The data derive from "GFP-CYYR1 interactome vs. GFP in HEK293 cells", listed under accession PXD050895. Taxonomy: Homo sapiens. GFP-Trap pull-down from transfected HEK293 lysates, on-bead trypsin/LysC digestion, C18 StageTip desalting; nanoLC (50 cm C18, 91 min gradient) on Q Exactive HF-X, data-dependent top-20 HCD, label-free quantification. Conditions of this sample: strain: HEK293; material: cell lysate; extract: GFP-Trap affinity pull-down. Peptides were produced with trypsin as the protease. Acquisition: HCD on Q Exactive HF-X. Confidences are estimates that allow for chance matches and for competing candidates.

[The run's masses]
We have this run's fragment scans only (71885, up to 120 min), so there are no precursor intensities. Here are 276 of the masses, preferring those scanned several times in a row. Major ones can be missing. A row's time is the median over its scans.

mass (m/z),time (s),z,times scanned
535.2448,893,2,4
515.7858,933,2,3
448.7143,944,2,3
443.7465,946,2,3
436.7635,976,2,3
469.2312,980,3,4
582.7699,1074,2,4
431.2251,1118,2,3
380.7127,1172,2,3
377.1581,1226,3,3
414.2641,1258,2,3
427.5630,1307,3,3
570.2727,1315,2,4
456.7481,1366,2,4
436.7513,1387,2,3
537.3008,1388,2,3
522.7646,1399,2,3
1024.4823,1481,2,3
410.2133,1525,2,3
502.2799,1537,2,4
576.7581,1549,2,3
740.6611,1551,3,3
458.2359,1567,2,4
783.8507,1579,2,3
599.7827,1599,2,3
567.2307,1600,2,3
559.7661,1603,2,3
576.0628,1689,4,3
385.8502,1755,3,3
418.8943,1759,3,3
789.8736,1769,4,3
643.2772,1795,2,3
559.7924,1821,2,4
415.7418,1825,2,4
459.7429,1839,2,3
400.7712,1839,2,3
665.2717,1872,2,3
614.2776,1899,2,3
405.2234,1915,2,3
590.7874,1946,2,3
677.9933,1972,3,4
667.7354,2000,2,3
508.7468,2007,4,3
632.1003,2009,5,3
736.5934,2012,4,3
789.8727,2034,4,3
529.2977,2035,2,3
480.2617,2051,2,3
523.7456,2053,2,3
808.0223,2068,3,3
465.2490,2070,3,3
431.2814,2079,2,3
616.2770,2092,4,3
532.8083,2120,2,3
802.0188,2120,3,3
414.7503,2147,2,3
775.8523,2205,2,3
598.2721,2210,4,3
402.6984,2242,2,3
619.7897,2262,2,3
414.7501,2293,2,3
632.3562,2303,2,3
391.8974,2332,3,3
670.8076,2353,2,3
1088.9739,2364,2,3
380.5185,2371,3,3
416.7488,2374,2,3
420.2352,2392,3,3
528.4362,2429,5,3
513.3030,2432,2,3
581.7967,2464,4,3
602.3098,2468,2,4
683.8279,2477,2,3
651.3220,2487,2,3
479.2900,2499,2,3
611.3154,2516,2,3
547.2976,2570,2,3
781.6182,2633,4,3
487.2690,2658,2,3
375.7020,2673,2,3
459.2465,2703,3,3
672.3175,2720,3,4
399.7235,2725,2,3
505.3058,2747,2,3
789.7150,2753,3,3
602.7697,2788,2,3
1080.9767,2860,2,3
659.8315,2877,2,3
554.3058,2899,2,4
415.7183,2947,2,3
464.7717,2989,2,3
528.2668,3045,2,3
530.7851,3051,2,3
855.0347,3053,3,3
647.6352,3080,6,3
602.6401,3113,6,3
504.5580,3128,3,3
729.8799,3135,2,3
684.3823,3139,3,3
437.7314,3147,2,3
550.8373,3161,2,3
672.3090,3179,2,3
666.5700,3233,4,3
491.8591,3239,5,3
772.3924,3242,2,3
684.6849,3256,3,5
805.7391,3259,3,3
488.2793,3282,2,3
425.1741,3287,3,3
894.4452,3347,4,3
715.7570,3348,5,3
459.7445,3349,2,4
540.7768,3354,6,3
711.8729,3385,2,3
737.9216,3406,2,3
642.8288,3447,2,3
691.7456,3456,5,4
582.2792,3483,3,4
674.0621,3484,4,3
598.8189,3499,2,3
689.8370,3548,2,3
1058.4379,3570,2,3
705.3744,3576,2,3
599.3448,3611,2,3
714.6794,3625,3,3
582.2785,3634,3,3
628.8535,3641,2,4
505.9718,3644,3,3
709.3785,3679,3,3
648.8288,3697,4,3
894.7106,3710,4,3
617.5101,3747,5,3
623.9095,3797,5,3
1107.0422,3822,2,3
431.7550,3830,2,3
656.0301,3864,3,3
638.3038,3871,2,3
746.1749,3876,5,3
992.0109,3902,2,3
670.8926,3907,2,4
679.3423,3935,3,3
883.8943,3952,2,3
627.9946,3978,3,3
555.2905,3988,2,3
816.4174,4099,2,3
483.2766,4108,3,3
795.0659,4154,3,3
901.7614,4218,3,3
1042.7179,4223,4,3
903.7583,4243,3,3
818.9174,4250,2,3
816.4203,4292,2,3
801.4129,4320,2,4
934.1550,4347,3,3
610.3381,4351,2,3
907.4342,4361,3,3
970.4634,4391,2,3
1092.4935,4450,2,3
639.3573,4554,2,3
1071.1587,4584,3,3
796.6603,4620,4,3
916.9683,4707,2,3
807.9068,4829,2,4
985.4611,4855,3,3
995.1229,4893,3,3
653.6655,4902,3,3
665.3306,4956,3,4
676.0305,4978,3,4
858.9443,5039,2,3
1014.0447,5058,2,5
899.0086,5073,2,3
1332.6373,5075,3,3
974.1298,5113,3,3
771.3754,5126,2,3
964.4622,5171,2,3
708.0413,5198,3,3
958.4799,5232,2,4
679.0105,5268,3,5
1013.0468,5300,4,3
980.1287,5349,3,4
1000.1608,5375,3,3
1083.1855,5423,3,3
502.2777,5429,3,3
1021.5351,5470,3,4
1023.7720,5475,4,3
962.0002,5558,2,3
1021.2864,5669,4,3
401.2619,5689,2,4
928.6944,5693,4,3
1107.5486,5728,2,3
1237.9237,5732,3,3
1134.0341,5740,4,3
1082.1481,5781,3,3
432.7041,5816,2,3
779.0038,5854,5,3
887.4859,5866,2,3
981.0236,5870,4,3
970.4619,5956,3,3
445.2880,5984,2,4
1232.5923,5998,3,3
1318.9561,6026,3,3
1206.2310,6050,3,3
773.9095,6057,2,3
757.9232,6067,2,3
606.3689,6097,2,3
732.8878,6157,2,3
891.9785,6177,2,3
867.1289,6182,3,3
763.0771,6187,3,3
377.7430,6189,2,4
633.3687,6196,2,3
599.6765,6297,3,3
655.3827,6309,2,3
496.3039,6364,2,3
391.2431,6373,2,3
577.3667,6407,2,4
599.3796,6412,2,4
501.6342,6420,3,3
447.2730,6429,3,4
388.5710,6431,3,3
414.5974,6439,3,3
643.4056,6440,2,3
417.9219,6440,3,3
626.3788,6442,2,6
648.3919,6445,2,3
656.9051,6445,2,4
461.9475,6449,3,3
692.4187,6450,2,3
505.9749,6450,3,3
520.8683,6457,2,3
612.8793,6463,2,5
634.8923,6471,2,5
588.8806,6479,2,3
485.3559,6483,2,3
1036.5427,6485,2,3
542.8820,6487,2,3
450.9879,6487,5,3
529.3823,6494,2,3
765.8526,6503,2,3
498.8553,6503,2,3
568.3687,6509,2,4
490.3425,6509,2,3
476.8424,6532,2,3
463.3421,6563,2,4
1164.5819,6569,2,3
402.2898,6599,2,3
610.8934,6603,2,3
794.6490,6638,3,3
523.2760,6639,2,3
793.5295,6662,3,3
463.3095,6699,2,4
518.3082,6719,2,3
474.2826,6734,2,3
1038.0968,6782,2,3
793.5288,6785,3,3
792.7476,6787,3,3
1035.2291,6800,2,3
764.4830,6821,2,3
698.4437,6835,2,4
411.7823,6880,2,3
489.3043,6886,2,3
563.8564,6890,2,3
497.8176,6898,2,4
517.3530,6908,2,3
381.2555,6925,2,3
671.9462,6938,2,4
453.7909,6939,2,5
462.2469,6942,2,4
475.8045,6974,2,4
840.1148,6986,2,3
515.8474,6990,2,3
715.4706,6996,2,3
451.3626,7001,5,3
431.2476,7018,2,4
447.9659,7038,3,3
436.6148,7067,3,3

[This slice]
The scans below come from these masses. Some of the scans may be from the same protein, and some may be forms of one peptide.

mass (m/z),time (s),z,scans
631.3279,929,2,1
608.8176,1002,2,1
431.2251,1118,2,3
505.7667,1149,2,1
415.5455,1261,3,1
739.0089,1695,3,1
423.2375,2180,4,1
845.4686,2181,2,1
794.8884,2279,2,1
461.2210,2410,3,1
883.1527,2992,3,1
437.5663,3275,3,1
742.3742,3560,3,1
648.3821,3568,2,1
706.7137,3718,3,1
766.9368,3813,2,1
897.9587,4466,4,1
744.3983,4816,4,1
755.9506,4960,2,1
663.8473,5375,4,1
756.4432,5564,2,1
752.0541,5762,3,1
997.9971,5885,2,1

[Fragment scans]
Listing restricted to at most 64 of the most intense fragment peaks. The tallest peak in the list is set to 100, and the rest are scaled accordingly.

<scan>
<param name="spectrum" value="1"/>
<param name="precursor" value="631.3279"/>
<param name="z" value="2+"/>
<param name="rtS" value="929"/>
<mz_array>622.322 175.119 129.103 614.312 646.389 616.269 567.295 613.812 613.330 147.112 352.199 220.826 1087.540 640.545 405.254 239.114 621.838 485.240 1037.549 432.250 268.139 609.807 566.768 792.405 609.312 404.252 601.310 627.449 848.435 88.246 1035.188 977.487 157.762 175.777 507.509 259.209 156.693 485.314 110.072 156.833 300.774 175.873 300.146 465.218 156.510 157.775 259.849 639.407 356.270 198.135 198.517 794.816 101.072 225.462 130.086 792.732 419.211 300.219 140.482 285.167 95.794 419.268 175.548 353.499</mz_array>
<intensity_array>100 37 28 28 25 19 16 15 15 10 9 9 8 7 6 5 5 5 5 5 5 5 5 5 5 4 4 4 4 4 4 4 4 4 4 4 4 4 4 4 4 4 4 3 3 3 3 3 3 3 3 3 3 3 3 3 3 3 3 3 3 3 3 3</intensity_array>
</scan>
Peptide call: QRESDITKER
Confidence: confident
Not ruled out: none in contention
Source protein: T-complex protein 1 subunit alpha (TCP1, P17987)
Peak labels:
ion	m/z
a1	101.072
y1	175.119
b2-NH3	268.139
b2	285.167
y3	432.250
y9++	567.295
b5	616.269
prec-H2O++	622.322
y5	646.389
y7	848.435
y8	977.487
b9	1087.540

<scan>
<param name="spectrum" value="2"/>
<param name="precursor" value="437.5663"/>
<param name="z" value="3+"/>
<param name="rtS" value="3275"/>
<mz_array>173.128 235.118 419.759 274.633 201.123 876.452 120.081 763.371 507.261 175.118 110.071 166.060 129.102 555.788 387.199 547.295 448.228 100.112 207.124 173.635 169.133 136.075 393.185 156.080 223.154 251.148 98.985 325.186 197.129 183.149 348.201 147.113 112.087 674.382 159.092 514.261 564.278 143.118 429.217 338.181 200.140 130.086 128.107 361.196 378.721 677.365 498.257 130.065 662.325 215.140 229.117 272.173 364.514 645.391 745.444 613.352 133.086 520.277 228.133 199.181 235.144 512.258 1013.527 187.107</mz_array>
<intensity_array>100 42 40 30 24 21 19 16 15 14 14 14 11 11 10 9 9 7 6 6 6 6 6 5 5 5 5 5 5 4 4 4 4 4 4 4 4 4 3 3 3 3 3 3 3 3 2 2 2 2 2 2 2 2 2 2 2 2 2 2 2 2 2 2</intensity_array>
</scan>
Peptide call: SLPHITDVSWR
Confidence: confident
Not ruled out: none in contention
Source protein: COMM domain-containing protein 3 (COMMD3, Q9UBI1)
Peak labels:
ion	m/z
imm H	110.071
imm R-NH3	112.087
imm W	159.092
a2	173.128
y1	175.118
int(VS)	187.107
int(IT-H2O)	197.129
b2	201.123
int(PH-CO)	207.124
int(IT)	215.140
int(HI-CO)	223.154
int(PH)	235.118
int(HI)	251.148
b6++	325.186
int(LPH)	348.201
y2	361.196
y3	448.228
y8-H2O++	498.257
y8++	507.261
y4	547.295
y9++	555.788
int(PHITD)	564.278
y5	662.325
y6	763.371
y7	876.452

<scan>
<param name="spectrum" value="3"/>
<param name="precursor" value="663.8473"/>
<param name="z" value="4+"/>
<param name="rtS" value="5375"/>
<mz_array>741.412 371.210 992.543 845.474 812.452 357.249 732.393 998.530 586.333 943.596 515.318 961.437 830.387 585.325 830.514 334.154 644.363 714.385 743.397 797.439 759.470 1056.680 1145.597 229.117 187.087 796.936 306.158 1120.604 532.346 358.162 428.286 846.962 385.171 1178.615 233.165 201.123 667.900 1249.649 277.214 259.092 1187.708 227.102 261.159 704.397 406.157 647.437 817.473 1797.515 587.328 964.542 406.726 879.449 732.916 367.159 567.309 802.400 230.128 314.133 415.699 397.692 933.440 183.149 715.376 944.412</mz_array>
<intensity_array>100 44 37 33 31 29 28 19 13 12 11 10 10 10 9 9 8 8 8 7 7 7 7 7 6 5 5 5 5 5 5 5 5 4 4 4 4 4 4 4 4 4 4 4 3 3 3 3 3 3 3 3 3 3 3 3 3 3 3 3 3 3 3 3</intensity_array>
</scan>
Peptide call: ELRETNSMVEEFMLLANISVAKK
Confidence: fairly confident
Not ruled out: none in contention
Source protein: Exosome complex exonuclease RRP44 (DIS3, Q9Y2L1)
Peak labels:
ion	m/z
b5-H2O++	306.158
b7++	415.699
y4-NH3	428.286
y5-NH3	515.318
y5	532.346
y12++	667.900
y7	759.470
y14++	796.936
y14++ 13C	797.439
a7	802.400
b7	830.387
y8	830.514
a8	933.440
y9	943.596
b8-NH3	944.412
b8	961.437
y10	1056.680
y11	1187.708
Further peaks fit a co-eluting peptide: KEDLVFIFWAPESAPLK [z=3] - y3 357.249, b5 585.325, y6 644.363, b6 732.393, y7 741.412, y8 812.452, b7 845.474, b8 992.543, y9 998.530, y10 1145.597, b9 1178.615

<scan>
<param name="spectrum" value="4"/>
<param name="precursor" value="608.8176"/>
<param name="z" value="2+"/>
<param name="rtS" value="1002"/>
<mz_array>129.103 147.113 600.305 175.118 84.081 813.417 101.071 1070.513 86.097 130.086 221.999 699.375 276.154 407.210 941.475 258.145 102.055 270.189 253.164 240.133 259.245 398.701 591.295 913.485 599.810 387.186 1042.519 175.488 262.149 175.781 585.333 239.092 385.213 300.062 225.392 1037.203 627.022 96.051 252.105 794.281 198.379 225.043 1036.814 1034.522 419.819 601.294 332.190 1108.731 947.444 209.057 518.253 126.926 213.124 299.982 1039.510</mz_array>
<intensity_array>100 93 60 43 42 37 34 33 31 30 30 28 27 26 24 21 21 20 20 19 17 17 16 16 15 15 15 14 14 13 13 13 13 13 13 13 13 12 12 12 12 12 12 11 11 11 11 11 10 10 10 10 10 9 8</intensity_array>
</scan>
Peptide call: IRDVTNNQEK
Confidence: confident
Not ruled out: none in contention
Source protein: Exosome complex exonuclease RRP44 (DIS3, Q9Y2L1)
Peak labels:
ion	m/z
imm K-NH3	84.081
imm L/I	86.097
imm Q	101.071
imm E	102.055
y1-H2O	129.103
y1-NH3	130.086
y1	147.113
b2-NH3	253.164
y2-H2O	258.145
b2	270.189
y2	276.154
b3	385.213
y3-NH3	387.186
b7-NH3++	398.701
b7++	407.210
y4	518.253
b5	585.333
prec-H2O++	599.810
prec-NH3++	600.305
b6	699.375
b7	813.417
a8	913.485
b8	941.475
y8	947.444
a9	1042.519
b9	1070.513

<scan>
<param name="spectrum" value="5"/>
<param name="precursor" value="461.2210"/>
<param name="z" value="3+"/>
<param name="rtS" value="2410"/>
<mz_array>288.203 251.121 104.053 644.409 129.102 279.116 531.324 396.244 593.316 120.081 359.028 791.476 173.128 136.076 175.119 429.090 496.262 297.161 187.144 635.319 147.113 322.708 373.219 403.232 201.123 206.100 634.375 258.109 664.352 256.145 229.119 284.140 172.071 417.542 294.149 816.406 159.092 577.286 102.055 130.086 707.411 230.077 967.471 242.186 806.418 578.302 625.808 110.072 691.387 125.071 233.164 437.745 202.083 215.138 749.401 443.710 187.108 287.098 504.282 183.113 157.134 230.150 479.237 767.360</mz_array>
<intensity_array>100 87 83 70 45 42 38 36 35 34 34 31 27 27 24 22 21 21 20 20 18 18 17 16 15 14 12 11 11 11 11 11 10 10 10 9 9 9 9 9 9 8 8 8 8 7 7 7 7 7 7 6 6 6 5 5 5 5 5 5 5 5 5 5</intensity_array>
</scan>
Peptide call: MPWSITEKDM(ox)K
Confidence: fairly confident
Not ruled out: none in contention
Source protein: Exosome complex exonuclease RRP44 (DIS3, Q9Y2L1)
Peak labels:
ion	m/z
imm E	102.055
imm M	104.053
y1-H2O	129.102
y1-NH3	130.086
y1	147.113
imm W	159.092
y2-CH4SO	230.150
y2	294.149
y10+++	417.542
y9++	577.286
y10++	625.808
y6	767.360
y8	967.471
Further peaks fit a co-eluting peptide: MFLKDLR [z=2] - y1 175.119, b2 279.116, y2 288.203, y3 403.232, y4 531.324, b5 635.319, y5 644.409, y6 791.476

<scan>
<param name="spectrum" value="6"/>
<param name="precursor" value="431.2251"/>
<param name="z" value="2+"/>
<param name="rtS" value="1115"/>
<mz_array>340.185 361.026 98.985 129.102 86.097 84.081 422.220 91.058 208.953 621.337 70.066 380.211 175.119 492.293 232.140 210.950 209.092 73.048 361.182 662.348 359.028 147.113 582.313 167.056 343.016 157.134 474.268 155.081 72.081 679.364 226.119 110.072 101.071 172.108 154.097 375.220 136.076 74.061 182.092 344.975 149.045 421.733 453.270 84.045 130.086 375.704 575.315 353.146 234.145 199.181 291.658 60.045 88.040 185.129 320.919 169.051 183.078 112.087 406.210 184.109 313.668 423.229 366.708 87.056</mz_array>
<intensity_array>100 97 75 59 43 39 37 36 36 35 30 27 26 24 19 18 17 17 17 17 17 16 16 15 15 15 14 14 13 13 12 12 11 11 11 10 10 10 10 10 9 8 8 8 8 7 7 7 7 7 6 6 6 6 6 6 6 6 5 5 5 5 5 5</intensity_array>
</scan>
Peptide call: QASTLEGR
Confidence: confident
Not ruled out: none in contention
Source protein: Exosome complex exonuclease RRP44 (DIS3, Q9Y2L1)
Peak labels:
ion	m/z
imm S	60.045
imm T	74.061
imm E-H2O	84.045
imm L/I	86.097
a1	101.071
imm R-NH3	112.087
a2	172.108
y1	175.119
b2-H2O	182.092
b2-NH3	183.078
y2	232.140
y3	361.182
prec-H2O++	422.220
y4	474.268
y5	575.315
y6	662.348

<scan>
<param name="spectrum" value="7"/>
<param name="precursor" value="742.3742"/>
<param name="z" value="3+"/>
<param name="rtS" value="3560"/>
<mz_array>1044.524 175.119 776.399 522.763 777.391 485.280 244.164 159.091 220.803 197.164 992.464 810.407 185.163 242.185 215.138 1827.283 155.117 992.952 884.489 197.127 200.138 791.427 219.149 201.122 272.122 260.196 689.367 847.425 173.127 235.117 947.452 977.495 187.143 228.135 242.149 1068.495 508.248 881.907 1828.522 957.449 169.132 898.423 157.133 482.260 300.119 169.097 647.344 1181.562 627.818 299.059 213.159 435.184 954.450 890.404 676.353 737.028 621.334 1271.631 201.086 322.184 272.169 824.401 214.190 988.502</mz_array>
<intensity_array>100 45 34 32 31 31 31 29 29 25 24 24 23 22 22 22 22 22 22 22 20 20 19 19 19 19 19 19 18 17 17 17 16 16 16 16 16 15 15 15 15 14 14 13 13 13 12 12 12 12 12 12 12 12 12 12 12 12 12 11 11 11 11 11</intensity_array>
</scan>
Peptide call: KIAAEYYDNLPHYNSWIK
Confidence: confident
Not ruled out: none in contention
Source protein: Sphingolipid delta(4)-desaturase DES1 (DEGS1, O15121)
Peak labels:
ion	m/z
imm W	159.091
a2	214.190
b2	242.185
y2	260.196
int(AAE)	272.122
int(AAEY)	435.184
y8++	522.763
y10-NH3++	627.818
y5	647.344
b6	676.353
y6	810.407
b15-NH3++	881.907
b15++	890.404
y7	947.452
b8	954.450
y16++	992.464
y8	1044.524
b9	1068.495
b10	1181.562
y10	1271.631

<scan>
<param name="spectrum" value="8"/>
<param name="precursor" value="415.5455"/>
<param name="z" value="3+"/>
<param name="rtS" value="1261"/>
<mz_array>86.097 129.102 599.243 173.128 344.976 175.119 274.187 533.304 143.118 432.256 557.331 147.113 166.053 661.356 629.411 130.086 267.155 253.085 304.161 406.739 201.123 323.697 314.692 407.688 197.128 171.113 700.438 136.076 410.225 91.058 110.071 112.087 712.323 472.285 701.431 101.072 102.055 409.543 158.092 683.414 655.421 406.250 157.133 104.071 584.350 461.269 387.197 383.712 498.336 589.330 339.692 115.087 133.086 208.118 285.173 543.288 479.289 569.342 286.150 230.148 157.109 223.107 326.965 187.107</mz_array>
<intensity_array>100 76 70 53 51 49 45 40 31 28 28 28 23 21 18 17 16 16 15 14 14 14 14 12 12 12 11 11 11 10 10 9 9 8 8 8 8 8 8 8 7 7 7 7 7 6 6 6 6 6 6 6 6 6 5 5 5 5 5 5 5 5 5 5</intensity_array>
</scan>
Relative to scan 1, the neutral mass is about 17.03 Da lighter. The peaks in common include that scan's y1 and y3. Moved by the same mass: scan 1's b5 to 599.243.
Peptide call: (pyro)-QRESDITKER
Confidence: confident
Not ruled out: none in contention
Source protein: T-complex protein 1 subunit alpha (TCP1, P17987)
Peak labels:
ion	m/z
imm L/I	86.097
imm Q	101.072
imm E	102.055
imm R-NH3	112.087
y1-H2O	157.109
y1-NH3	158.092
y1	175.119
y3-NH3++	208.118
y4++	267.155
y2-H2O	286.150
y2	304.161
y5-H2O++	314.692
y5++	323.697
prec-H2O+++	409.543
y3	432.256
y4	533.304
b5	599.243
b6	712.323

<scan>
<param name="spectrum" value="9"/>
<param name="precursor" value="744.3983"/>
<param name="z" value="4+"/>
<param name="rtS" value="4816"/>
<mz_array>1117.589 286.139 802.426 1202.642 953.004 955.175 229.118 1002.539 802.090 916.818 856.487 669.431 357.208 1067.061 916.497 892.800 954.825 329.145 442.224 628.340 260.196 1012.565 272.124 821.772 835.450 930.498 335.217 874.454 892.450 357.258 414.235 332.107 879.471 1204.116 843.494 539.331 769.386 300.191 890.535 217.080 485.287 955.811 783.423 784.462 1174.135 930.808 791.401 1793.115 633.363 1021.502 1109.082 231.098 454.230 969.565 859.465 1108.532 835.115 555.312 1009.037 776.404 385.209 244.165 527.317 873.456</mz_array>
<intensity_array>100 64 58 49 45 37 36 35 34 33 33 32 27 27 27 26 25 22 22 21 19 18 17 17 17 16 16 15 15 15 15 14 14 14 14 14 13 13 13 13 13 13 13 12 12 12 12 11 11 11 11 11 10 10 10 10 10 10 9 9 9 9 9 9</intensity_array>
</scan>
Peptide call: SVLGDVGITEVFSDRADLSGITKEQPLK
Confidence: fairly confident
Not ruled out: none in contention
Source protein: Alpha-1-antiproteinase (SERPINA1, P34955, Bos taurus), a common contaminant
Peak labels:
ion	m/z
y2	260.196
int(GDV)	272.124
int(LGD)	286.139
b3	300.191
int(GDVG)	329.145
b4	357.208
int(VLGD)	385.209
b5-H2O	454.230
b7	628.340
y22+++	802.090
y22+++ 13C	802.426
y23+++	835.115
y23+++ 13C	835.450
y7	843.494
b25+++	873.456
y16++	879.471
y25+++	892.450
y17++	953.004
y18++	1002.539
y19++	1067.061
y20-NH3++	1109.082
y20++	1117.589
y21++	1174.135
y22++	1202.642

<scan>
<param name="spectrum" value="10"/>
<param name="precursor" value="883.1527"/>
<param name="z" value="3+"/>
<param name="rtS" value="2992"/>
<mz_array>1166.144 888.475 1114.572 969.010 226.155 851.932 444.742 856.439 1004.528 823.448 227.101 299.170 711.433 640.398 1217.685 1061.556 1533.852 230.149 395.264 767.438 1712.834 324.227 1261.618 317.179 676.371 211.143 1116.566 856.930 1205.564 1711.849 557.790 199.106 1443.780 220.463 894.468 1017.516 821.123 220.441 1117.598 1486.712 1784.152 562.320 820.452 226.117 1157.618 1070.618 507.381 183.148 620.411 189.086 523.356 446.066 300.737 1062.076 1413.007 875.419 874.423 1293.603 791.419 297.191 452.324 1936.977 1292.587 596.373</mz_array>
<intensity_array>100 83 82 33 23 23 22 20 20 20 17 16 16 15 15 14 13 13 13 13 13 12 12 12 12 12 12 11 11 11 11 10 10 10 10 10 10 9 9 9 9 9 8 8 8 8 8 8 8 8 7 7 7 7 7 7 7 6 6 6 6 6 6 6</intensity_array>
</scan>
Peptide call: STKPLLAPKPQGPAFPEPGTATGSGIK
Confidence: fairly confident
Not ruled out: none in contention
Source protein: Docking protein 1 (DOK1, Q99704)
Peak labels:
ion	m/z
int(PL-CO)	183.148
b2	189.086
b4-NH3++	199.106
int(PL)	211.143
int(PQ)	226.117
int(KP)	226.155
int(PE)	227.101
int(TK)	230.149
int(APK)	297.191
b3-H2O	299.170
b3	317.179
int(PLL)	324.227
int(PLLA)	395.264
y10++	444.742
int(KPLL)	452.324
y12++	557.790
y6	562.320
int(PLLAPK)	620.411
b6	640.398
b7	711.433
b15++	767.438
y9	791.419
y25+++	820.452
y18++	856.439
y10	888.475
y20++	969.010
y21++	1004.528
y11	1017.516
y12	1114.572
y23++	1117.598
b24-NH3++	1157.618
y24++	1166.144
y13	1261.618
b15	1533.852
y18	1711.849
y20	1936.977

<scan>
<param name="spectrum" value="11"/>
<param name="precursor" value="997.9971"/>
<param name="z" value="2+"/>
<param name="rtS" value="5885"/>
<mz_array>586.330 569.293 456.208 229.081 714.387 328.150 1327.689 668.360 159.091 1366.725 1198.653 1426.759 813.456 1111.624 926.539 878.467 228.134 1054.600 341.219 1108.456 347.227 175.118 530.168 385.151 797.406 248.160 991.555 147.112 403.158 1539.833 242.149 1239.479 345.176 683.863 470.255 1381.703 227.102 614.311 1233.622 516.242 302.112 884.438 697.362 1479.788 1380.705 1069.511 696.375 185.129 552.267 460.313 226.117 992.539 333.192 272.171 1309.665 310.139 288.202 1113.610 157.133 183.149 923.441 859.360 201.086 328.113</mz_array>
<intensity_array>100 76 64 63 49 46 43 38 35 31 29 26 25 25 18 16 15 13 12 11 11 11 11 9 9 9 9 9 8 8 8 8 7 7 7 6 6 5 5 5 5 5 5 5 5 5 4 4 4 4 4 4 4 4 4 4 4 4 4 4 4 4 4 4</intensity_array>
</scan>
Peptide call: ALWDEFNQLGTEMIVTK
Confidence: fairly confident
Not ruled out: none in contention
Source protein: T-box transcription factor TBX1 (TBX1, O43435)
Peak labels:
ion	m/z
y1	147.112
a2	157.133
imm W	159.091
b2	185.129
y2	248.160
y3	347.227
y4	460.313
b7-NH3	859.360
y8	878.467
y9	991.555
y12	1380.705
y12 13C	1381.703

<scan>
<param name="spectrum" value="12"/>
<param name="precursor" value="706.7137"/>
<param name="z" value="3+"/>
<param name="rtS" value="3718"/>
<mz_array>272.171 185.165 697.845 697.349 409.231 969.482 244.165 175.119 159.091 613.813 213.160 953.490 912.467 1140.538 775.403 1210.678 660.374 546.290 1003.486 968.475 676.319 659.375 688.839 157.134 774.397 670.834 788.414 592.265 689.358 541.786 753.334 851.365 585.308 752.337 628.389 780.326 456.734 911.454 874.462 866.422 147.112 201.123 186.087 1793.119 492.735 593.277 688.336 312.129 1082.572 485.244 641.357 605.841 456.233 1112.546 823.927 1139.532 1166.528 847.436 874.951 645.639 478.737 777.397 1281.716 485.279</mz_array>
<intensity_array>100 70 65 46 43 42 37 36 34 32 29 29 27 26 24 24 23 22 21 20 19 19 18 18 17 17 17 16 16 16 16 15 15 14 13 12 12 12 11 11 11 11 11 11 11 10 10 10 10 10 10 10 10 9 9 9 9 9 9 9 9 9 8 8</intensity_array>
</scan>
Peptide call: IVGTTAYMAPEALRGEITPK
Confidence: fairly confident
Not ruled out: none in contention
Source protein: Interleukin-1 receptor-associated kinase 4 (IRAK4, Q9NWZ3)
Peak labels:
ion	m/z
y1	147.112
a2	185.165
b2	213.160
y2	244.165
y11++	605.841
y12++	641.357
y14++	788.414
y15++	823.927
y16++	874.462
y18++	953.490
y11	1210.678
y12	1281.716

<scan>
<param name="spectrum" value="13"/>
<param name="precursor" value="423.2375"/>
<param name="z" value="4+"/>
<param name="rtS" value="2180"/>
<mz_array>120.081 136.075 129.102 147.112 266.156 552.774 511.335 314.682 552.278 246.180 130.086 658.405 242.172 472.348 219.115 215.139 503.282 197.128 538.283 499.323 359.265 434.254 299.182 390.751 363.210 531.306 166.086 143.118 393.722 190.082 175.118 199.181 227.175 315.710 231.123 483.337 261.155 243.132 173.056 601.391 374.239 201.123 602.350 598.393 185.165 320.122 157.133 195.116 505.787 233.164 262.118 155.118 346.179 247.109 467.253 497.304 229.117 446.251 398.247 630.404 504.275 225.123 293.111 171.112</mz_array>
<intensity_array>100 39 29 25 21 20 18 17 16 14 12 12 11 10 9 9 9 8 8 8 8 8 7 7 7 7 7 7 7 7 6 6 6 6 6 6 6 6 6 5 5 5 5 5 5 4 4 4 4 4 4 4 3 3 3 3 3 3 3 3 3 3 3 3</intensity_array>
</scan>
Peptide call: KHPAPPPSNYEILVK
Confidence: confident
Not ruled out: none in contention
Source protein: Exosome complex exonuclease RRP44 (DIS3, Q9Y2L1)
Peak labels:
ion	m/z
y1-H2O	129.102
y1-NH3	130.086
imm Y	136.075
y1	147.112
y2	246.180
b5++	266.156
b6++	314.682
y3	359.265
b3	363.210
b4	434.254
y4	472.348
b5	531.306
y5	601.391

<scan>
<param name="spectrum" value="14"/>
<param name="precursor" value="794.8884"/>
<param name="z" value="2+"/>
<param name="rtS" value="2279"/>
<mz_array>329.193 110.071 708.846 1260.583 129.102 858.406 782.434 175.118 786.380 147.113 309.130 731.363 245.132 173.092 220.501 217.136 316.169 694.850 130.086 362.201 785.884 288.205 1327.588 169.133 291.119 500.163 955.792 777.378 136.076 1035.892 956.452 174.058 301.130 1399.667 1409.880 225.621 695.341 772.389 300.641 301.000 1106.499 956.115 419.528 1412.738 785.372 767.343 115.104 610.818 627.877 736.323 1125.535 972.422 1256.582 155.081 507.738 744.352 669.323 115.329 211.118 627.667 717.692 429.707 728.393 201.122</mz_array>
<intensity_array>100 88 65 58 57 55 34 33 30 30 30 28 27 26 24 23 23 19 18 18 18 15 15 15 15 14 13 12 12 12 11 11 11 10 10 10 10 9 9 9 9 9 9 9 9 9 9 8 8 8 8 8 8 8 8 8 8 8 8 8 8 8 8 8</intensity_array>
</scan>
Peptide call: none found

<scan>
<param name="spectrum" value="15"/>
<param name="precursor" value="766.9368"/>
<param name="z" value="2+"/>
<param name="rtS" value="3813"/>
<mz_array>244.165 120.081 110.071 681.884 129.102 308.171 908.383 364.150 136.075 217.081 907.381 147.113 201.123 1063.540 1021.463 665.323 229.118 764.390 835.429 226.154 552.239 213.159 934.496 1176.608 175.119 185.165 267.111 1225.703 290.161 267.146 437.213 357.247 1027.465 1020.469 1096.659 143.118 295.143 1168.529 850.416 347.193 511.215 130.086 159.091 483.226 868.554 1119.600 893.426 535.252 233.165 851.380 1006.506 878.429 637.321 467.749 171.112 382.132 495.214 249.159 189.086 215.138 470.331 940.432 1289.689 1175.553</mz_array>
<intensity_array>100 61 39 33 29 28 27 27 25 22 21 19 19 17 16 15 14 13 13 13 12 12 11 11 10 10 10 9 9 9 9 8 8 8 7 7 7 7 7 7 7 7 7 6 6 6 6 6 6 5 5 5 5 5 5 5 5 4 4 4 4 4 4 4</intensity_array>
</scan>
Peptide call: AVHEDIVAVELLPK
Confidence: confident
Not ruled out: none in contention
Source protein: Exosome complex exonuclease RRP44 (DIS3, Q9Y2L1)
Peak labels:
ion	m/z
imm H	110.071
y1-H2O	129.102
y1-NH3	130.086
a2	143.118
y1	147.113
b2	171.112
int(IV-CO)	185.165
int(DI-CO)	201.123
int(IV)	213.159
y2-H2O	226.154
int(DI)	229.118
y2	244.165
b3-H2O	290.161
b3	308.171
y3	357.247
int(HED)	382.132
b4	437.213
b9++	467.749
y4	470.331
int(HEDI)	495.214
b5	552.239
b6	665.323
y12++	681.884
b7	764.390
b8	835.429
y8	868.554
b9	934.496
b10	1063.540
y10	1096.659
y11	1225.703
Further peaks fit a co-eluting peptide: TDFFIGGEEGMAEK [z=2] - b2 217.081, y3 347.193, b3 364.150, b4 511.215, y5 535.252, y9 907.381, y10 1020.469

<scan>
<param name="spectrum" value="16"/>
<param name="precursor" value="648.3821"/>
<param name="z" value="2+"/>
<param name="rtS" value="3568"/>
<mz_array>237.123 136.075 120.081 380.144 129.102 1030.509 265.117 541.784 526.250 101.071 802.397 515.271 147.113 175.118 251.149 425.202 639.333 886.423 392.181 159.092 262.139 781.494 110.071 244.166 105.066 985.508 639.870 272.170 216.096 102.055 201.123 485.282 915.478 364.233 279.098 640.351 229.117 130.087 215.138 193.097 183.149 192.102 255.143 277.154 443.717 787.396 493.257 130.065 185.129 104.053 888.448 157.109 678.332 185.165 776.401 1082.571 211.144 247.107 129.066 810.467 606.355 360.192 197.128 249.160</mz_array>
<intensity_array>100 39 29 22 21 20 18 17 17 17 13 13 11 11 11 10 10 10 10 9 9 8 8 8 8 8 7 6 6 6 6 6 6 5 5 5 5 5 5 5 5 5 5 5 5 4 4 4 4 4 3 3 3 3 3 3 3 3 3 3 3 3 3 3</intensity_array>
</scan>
Peptide call: RIIVAIDGWPR
Confidence: fairly confident
Not ruled out: none in contention
Source protein: Exosome complex exonuclease RRP44 (DIS3, Q9Y2L1)
Peak labels:
ion	m/z
y1-H2O	157.109
imm W	159.092
y1	175.118
y2-NH3	255.143
y2	272.170
y4	515.271
prec-NH3++	639.870
b7	781.494

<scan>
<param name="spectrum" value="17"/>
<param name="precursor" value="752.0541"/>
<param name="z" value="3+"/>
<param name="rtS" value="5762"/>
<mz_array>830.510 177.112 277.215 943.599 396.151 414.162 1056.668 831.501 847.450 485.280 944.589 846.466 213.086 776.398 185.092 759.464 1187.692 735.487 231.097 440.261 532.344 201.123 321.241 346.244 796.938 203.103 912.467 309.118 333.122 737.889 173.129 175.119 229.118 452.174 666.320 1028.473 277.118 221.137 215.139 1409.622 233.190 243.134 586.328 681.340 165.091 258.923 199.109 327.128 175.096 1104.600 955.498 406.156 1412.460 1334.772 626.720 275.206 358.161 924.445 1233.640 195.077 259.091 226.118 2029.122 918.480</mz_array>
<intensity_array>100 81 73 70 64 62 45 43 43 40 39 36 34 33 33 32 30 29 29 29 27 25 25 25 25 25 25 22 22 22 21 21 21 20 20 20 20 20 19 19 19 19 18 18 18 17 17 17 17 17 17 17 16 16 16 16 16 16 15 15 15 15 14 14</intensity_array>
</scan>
Compared with scan 3, the neutral mass is about 398.22 Da lighter. Recurring here: that scan's y5, y7, y8, y9, y10 and y14++.
Peptide call: ETNSMVEEFMLLANISVAKK
Confidence: confident
Not ruled out: none in contention
Source protein: Exosome complex exonuclease RRP44 (DIS3, Q9Y2L1)
Peak labels:
ion	m/z
a2	203.103
b2-H2O	213.086
b2	231.097
y2	275.206
b3-H2O	327.128
int(NSM)	333.122
y3	346.244
int(VEE)	358.161
int(EEF)	406.156
b4-H2O	414.162
y5	532.344
y7	759.464
y14++	796.938
y8	830.510
y15++	846.466
y9	943.599
y17++	955.498
y10	1056.668
y12	1334.772

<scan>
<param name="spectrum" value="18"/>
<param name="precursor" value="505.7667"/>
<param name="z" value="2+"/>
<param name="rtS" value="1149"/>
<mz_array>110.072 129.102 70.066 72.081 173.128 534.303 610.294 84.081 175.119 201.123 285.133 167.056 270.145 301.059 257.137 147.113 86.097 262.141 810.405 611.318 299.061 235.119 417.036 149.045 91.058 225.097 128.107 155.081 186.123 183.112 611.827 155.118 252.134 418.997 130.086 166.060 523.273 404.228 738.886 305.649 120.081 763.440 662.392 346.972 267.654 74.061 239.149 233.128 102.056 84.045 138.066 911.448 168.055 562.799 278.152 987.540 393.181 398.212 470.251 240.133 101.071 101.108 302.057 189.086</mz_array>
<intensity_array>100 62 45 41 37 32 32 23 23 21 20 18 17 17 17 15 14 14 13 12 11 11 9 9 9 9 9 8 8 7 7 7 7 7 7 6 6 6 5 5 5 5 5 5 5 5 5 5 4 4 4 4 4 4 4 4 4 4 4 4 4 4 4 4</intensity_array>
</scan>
Peptide call: VTSLPDNHK
Confidence: confident
Not ruled out: none in contention
Source protein: m-AAA protease-interacting protein 1, mitochondrial (MAIP1, Q8WWC4)
Peak labels:
ion	m/z
imm P	70.066
imm V	72.081
imm T	74.061
imm K-NH3	84.081
imm L/I	86.097
imm K	101.108
imm H	110.072
y1-H2O	129.102
y1-NH3	130.086
y1	147.113
a2	173.128
b2-H2O	183.112
int(TS)	189.086
b2	201.123
b3-H2O	270.145
y5++	305.649
y3	398.212
y5	610.294
y7	810.405
y8	911.448
Further peaks fit a co-eluting peptide: HFGKAPGTPHSHTKPYVR [z=4] - y1 175.119, b2 285.133, b4 470.251, y4 534.303, y5 662.392, y6 763.440

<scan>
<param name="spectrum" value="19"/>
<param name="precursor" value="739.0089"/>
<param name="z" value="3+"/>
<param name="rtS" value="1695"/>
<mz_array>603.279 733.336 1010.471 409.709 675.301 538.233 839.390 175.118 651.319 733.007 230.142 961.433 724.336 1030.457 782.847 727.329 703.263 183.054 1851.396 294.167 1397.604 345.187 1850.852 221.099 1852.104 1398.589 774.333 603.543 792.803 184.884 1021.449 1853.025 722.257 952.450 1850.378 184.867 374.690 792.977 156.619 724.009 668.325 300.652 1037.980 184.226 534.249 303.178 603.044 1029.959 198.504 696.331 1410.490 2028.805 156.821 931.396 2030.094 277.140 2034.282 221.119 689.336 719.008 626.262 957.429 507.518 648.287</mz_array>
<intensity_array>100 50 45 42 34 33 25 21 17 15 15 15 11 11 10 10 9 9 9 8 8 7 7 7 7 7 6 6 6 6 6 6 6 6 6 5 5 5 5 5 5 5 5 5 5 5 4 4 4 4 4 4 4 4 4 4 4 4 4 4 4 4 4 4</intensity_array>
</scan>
Peptide call: HREDIPFDGTNDETERQR
Confidence: confident
Not ruled out: none in contention
Source protein: RWD domain-containing protein 2B (RWDD2B, P57060)
Peak labels:
ion	m/z
y1	175.118
y3++	230.142
b2-NH3	277.140
b2	294.167
y2	303.178
y5++	345.187
b6++	374.690
y6++	409.709
b9++	534.249
b4	538.233
y10++	603.279
b5	651.319
prec-H2O+++	733.007
prec-NH3+++	733.336
y13-NH3++	774.333
y13++	782.847
y14++	839.390
y16++	961.433
b8	1010.471
y8-NH3	1030.457
b12	1397.604

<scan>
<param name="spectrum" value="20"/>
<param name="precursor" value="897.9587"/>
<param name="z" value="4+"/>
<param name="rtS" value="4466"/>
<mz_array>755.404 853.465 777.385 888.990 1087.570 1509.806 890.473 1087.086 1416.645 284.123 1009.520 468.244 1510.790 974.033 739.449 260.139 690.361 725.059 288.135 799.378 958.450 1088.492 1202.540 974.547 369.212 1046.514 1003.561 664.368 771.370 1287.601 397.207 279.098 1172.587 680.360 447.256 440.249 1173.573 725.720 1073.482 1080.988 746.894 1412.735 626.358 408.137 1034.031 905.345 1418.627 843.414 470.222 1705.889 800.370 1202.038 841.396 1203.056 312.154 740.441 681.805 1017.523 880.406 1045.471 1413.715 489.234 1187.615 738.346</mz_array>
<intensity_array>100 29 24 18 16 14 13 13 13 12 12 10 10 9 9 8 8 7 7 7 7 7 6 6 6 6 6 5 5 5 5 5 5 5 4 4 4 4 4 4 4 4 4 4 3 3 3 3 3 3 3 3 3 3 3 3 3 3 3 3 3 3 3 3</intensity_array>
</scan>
Peptide call: LTDPKEDPIYDEPEGLAPVPPQGLYDLPREPK
Confidence: fairly confident
Not ruled out: none in contention
Source protein: Docking protein 1 (DOK1, Q99704)
Peak labels:
ion	m/z
int(YD)	279.098
int(PEG)	284.123
b3-H2O	312.154
int(PEGL)	397.207
int(YDE)	408.137
int(PEGLA)	468.244
int(DPKE)	470.222
int(DPIY)	489.234
y5	626.358
int(PKEDPI)	680.360
y20+++	725.059
y6	739.449
y13-NH3++	746.894
y13++	755.404
b7	799.378
b15-H2O++	841.396
y15++	853.465
y16++	888.990
y18++	974.033
b9	1009.520
y8	1017.523
y20++	1087.086
b10	1172.587
b11	1287.601
y12	1412.735
b12	1416.645
y13	1509.806

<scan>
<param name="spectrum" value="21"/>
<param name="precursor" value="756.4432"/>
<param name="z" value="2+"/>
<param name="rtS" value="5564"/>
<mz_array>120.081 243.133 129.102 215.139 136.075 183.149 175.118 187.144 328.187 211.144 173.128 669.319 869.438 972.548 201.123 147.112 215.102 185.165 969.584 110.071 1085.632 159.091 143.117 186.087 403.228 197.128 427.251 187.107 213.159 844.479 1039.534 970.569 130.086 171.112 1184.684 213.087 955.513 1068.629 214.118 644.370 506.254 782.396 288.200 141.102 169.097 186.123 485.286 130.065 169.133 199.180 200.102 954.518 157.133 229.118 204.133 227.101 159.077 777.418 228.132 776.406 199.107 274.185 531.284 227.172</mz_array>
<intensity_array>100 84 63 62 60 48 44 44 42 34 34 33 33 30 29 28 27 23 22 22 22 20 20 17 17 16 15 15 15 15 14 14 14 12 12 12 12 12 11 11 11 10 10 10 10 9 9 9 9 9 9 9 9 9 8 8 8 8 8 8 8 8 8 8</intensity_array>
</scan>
Peptide call: N(deam)VIVLQTVLQEVR
Confidence: confident
Not ruled out: none in contention
Source protein: Exosome complex exonuclease RRP44 (DIS3, Q9Y2L1)
Peak labels:
ion	m/z
y1	175.118
a2	187.107
b2	215.102
y2	274.185
b3	328.187
y3	403.228
b4	427.251
y4	531.284
y5	644.370
y7	844.479
y8-H2O	954.518
y8-NH3	955.513
y8	972.548
y9	1085.632
y10	1184.684

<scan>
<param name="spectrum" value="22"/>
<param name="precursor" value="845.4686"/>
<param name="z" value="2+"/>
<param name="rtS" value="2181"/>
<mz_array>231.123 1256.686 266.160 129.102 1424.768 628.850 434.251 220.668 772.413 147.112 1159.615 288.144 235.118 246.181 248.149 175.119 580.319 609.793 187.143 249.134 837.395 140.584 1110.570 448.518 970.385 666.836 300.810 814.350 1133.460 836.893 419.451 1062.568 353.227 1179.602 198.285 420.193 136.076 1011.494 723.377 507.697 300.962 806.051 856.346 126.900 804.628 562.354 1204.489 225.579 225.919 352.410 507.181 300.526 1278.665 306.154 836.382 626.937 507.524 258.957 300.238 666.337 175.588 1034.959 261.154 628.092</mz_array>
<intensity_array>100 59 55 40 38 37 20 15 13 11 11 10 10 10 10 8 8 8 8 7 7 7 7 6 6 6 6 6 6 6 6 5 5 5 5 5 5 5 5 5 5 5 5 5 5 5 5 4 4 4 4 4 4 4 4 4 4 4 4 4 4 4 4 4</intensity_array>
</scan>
Same neutral mass as scan 13, in a different charge state and at about the same time. Recurring here: scan 13's b4, y1 and y2.
Peptide call: KHPAPPPSNYEILVK
Confidence: confident
Not ruled out: none in contention
Source protein: Exosome complex exonuclease RRP44 (DIS3, Q9Y2L1)
Peak labels:
ion	m/z
y1-H2O	129.102
imm Y	136.076
y1	147.112
int(HP)	235.118
y2	246.181
b2-H2O	248.149
b2-NH3	249.134
b2	266.160
int(HPA)	306.154
b4	434.251
y10++	580.319
b11++	609.793
y11++	628.850
b12++	666.337
b12++ 13C	666.836
b14++	772.413
y9	1062.568
y10	1159.615
y11	1256.686
y13	1424.768

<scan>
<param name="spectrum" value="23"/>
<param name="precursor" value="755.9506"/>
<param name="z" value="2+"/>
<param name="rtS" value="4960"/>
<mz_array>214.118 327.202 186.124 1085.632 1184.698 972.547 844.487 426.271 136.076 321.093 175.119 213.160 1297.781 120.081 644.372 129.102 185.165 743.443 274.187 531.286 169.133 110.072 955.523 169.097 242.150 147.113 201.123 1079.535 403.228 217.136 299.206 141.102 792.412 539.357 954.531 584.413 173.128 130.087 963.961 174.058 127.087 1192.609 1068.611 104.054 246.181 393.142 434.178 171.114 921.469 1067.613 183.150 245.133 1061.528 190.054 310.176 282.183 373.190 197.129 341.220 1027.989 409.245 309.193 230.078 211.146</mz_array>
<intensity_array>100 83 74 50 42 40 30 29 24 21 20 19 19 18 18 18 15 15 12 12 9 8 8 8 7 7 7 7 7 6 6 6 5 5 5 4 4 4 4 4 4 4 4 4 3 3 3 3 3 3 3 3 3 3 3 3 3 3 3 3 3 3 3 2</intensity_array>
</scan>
Against scan 21, the neutral mass is about 0.99 Da lighter. Shared peaks include scan 21's y2, y3, y4, y5, y7, y8, y9 and y10. Shifted by that mass: scan 21's b2 to 214.118, b3 to 327.202, b4 to 426.271.
Peptide call: NVIVLQTVLQEVR
Confidence: confident
Not ruled out: none in contention
Source protein: Exosome complex exonuclease RRP44 (DIS3, Q9Y2L1)
Peak labels:
ion	m/z
int(TV-CO)	173.128
y1	175.119
int(VI-CO)	185.165
a2	186.124
int(TV)	201.123
int(VI)	213.160
b2	214.118
int(LQ)	242.150
y2	274.187
a3	299.206
b3-H2O	309.193
b3-NH3	310.176
b3	327.202
int(VLQ)	341.220
y3	403.228
b4-NH3	409.245
b4	426.271
y4	531.286
b5	539.357
y5	644.372
y6	743.443
y7	844.487
y8-H2O	954.531
y8-NH3	955.523
y8	972.547
y9-H2O	1067.613
y9-NH3	1068.611
y9	1085.632
y10	1184.698
y11	1297.781

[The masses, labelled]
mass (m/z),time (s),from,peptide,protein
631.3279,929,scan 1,QRESDITKER,TCP1
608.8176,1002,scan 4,IRDVTNNQEK,DIS3
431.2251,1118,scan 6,QASTLEGR,DIS3
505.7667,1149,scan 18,VTSLPDNHK,MAIP1
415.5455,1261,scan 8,(pyro)-QRESDITKER,TCP1
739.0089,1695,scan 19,HREDIPFDGTNDETERQR,RWDD2B
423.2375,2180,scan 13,KHPAPPPSNYEILVK,DIS3
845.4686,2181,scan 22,KHPAPPPSNYEILVK,DIS3
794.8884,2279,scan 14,unassigned,-
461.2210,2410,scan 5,MPWSITEKDM(ox)K,DIS3
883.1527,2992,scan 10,STKPLLAPKPQGPAFPEPGTATGSGIK,DOK1
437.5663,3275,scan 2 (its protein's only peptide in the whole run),SLPHITDVSWR,COMMD3 (rests on one peptide)
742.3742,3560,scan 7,KIAAEYYDNLPHYNSWIK,DEGS1
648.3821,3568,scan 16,RIIVAIDGWPR,DIS3
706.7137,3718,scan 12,IVGTTAYMAPEALRGEITPK,IRAK4
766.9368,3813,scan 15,AVHEDIVAVELLPK,DIS3
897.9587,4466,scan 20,LTDPKEDPIYDEPEGLAPVPPQGLYDLPREPK,DOK1
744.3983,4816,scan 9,SVLGDVGITEVFSDRADLSGITKEQPLK,"SERPINA1 of Bos taurus, a contaminant"
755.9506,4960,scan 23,NVIVLQTVLQEVR,DIS3
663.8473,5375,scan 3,ELRETNSMVEEFMLLANISVAKK,DIS3
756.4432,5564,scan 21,N(deam)VIVLQTVLQEVR,DIS3
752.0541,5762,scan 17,ETNSMVEEFMLLANISVAKK,DIS3
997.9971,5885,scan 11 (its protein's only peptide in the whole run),ALWDEFNQLGTEMIVTK,TBX1 (rests on one peptide)

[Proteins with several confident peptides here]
- Scans 3, 4, 5, 6, 13, 15, 16, 17, 21, 22 and 23: 9 peptides of Exosome complex exonuclease RRP44 (DIS3, Q9Y2L1). These scans cover residues 87-99, 109-118, 286-299, 389-407, 455-465, 655-677 and 690-704 of its 958 residues.
- Scans 10 and 20: 2 peptides of Docking protein 1 (DOK1, Q99704). These scans cover residues 353-384 and 416-442 of its 481 residues.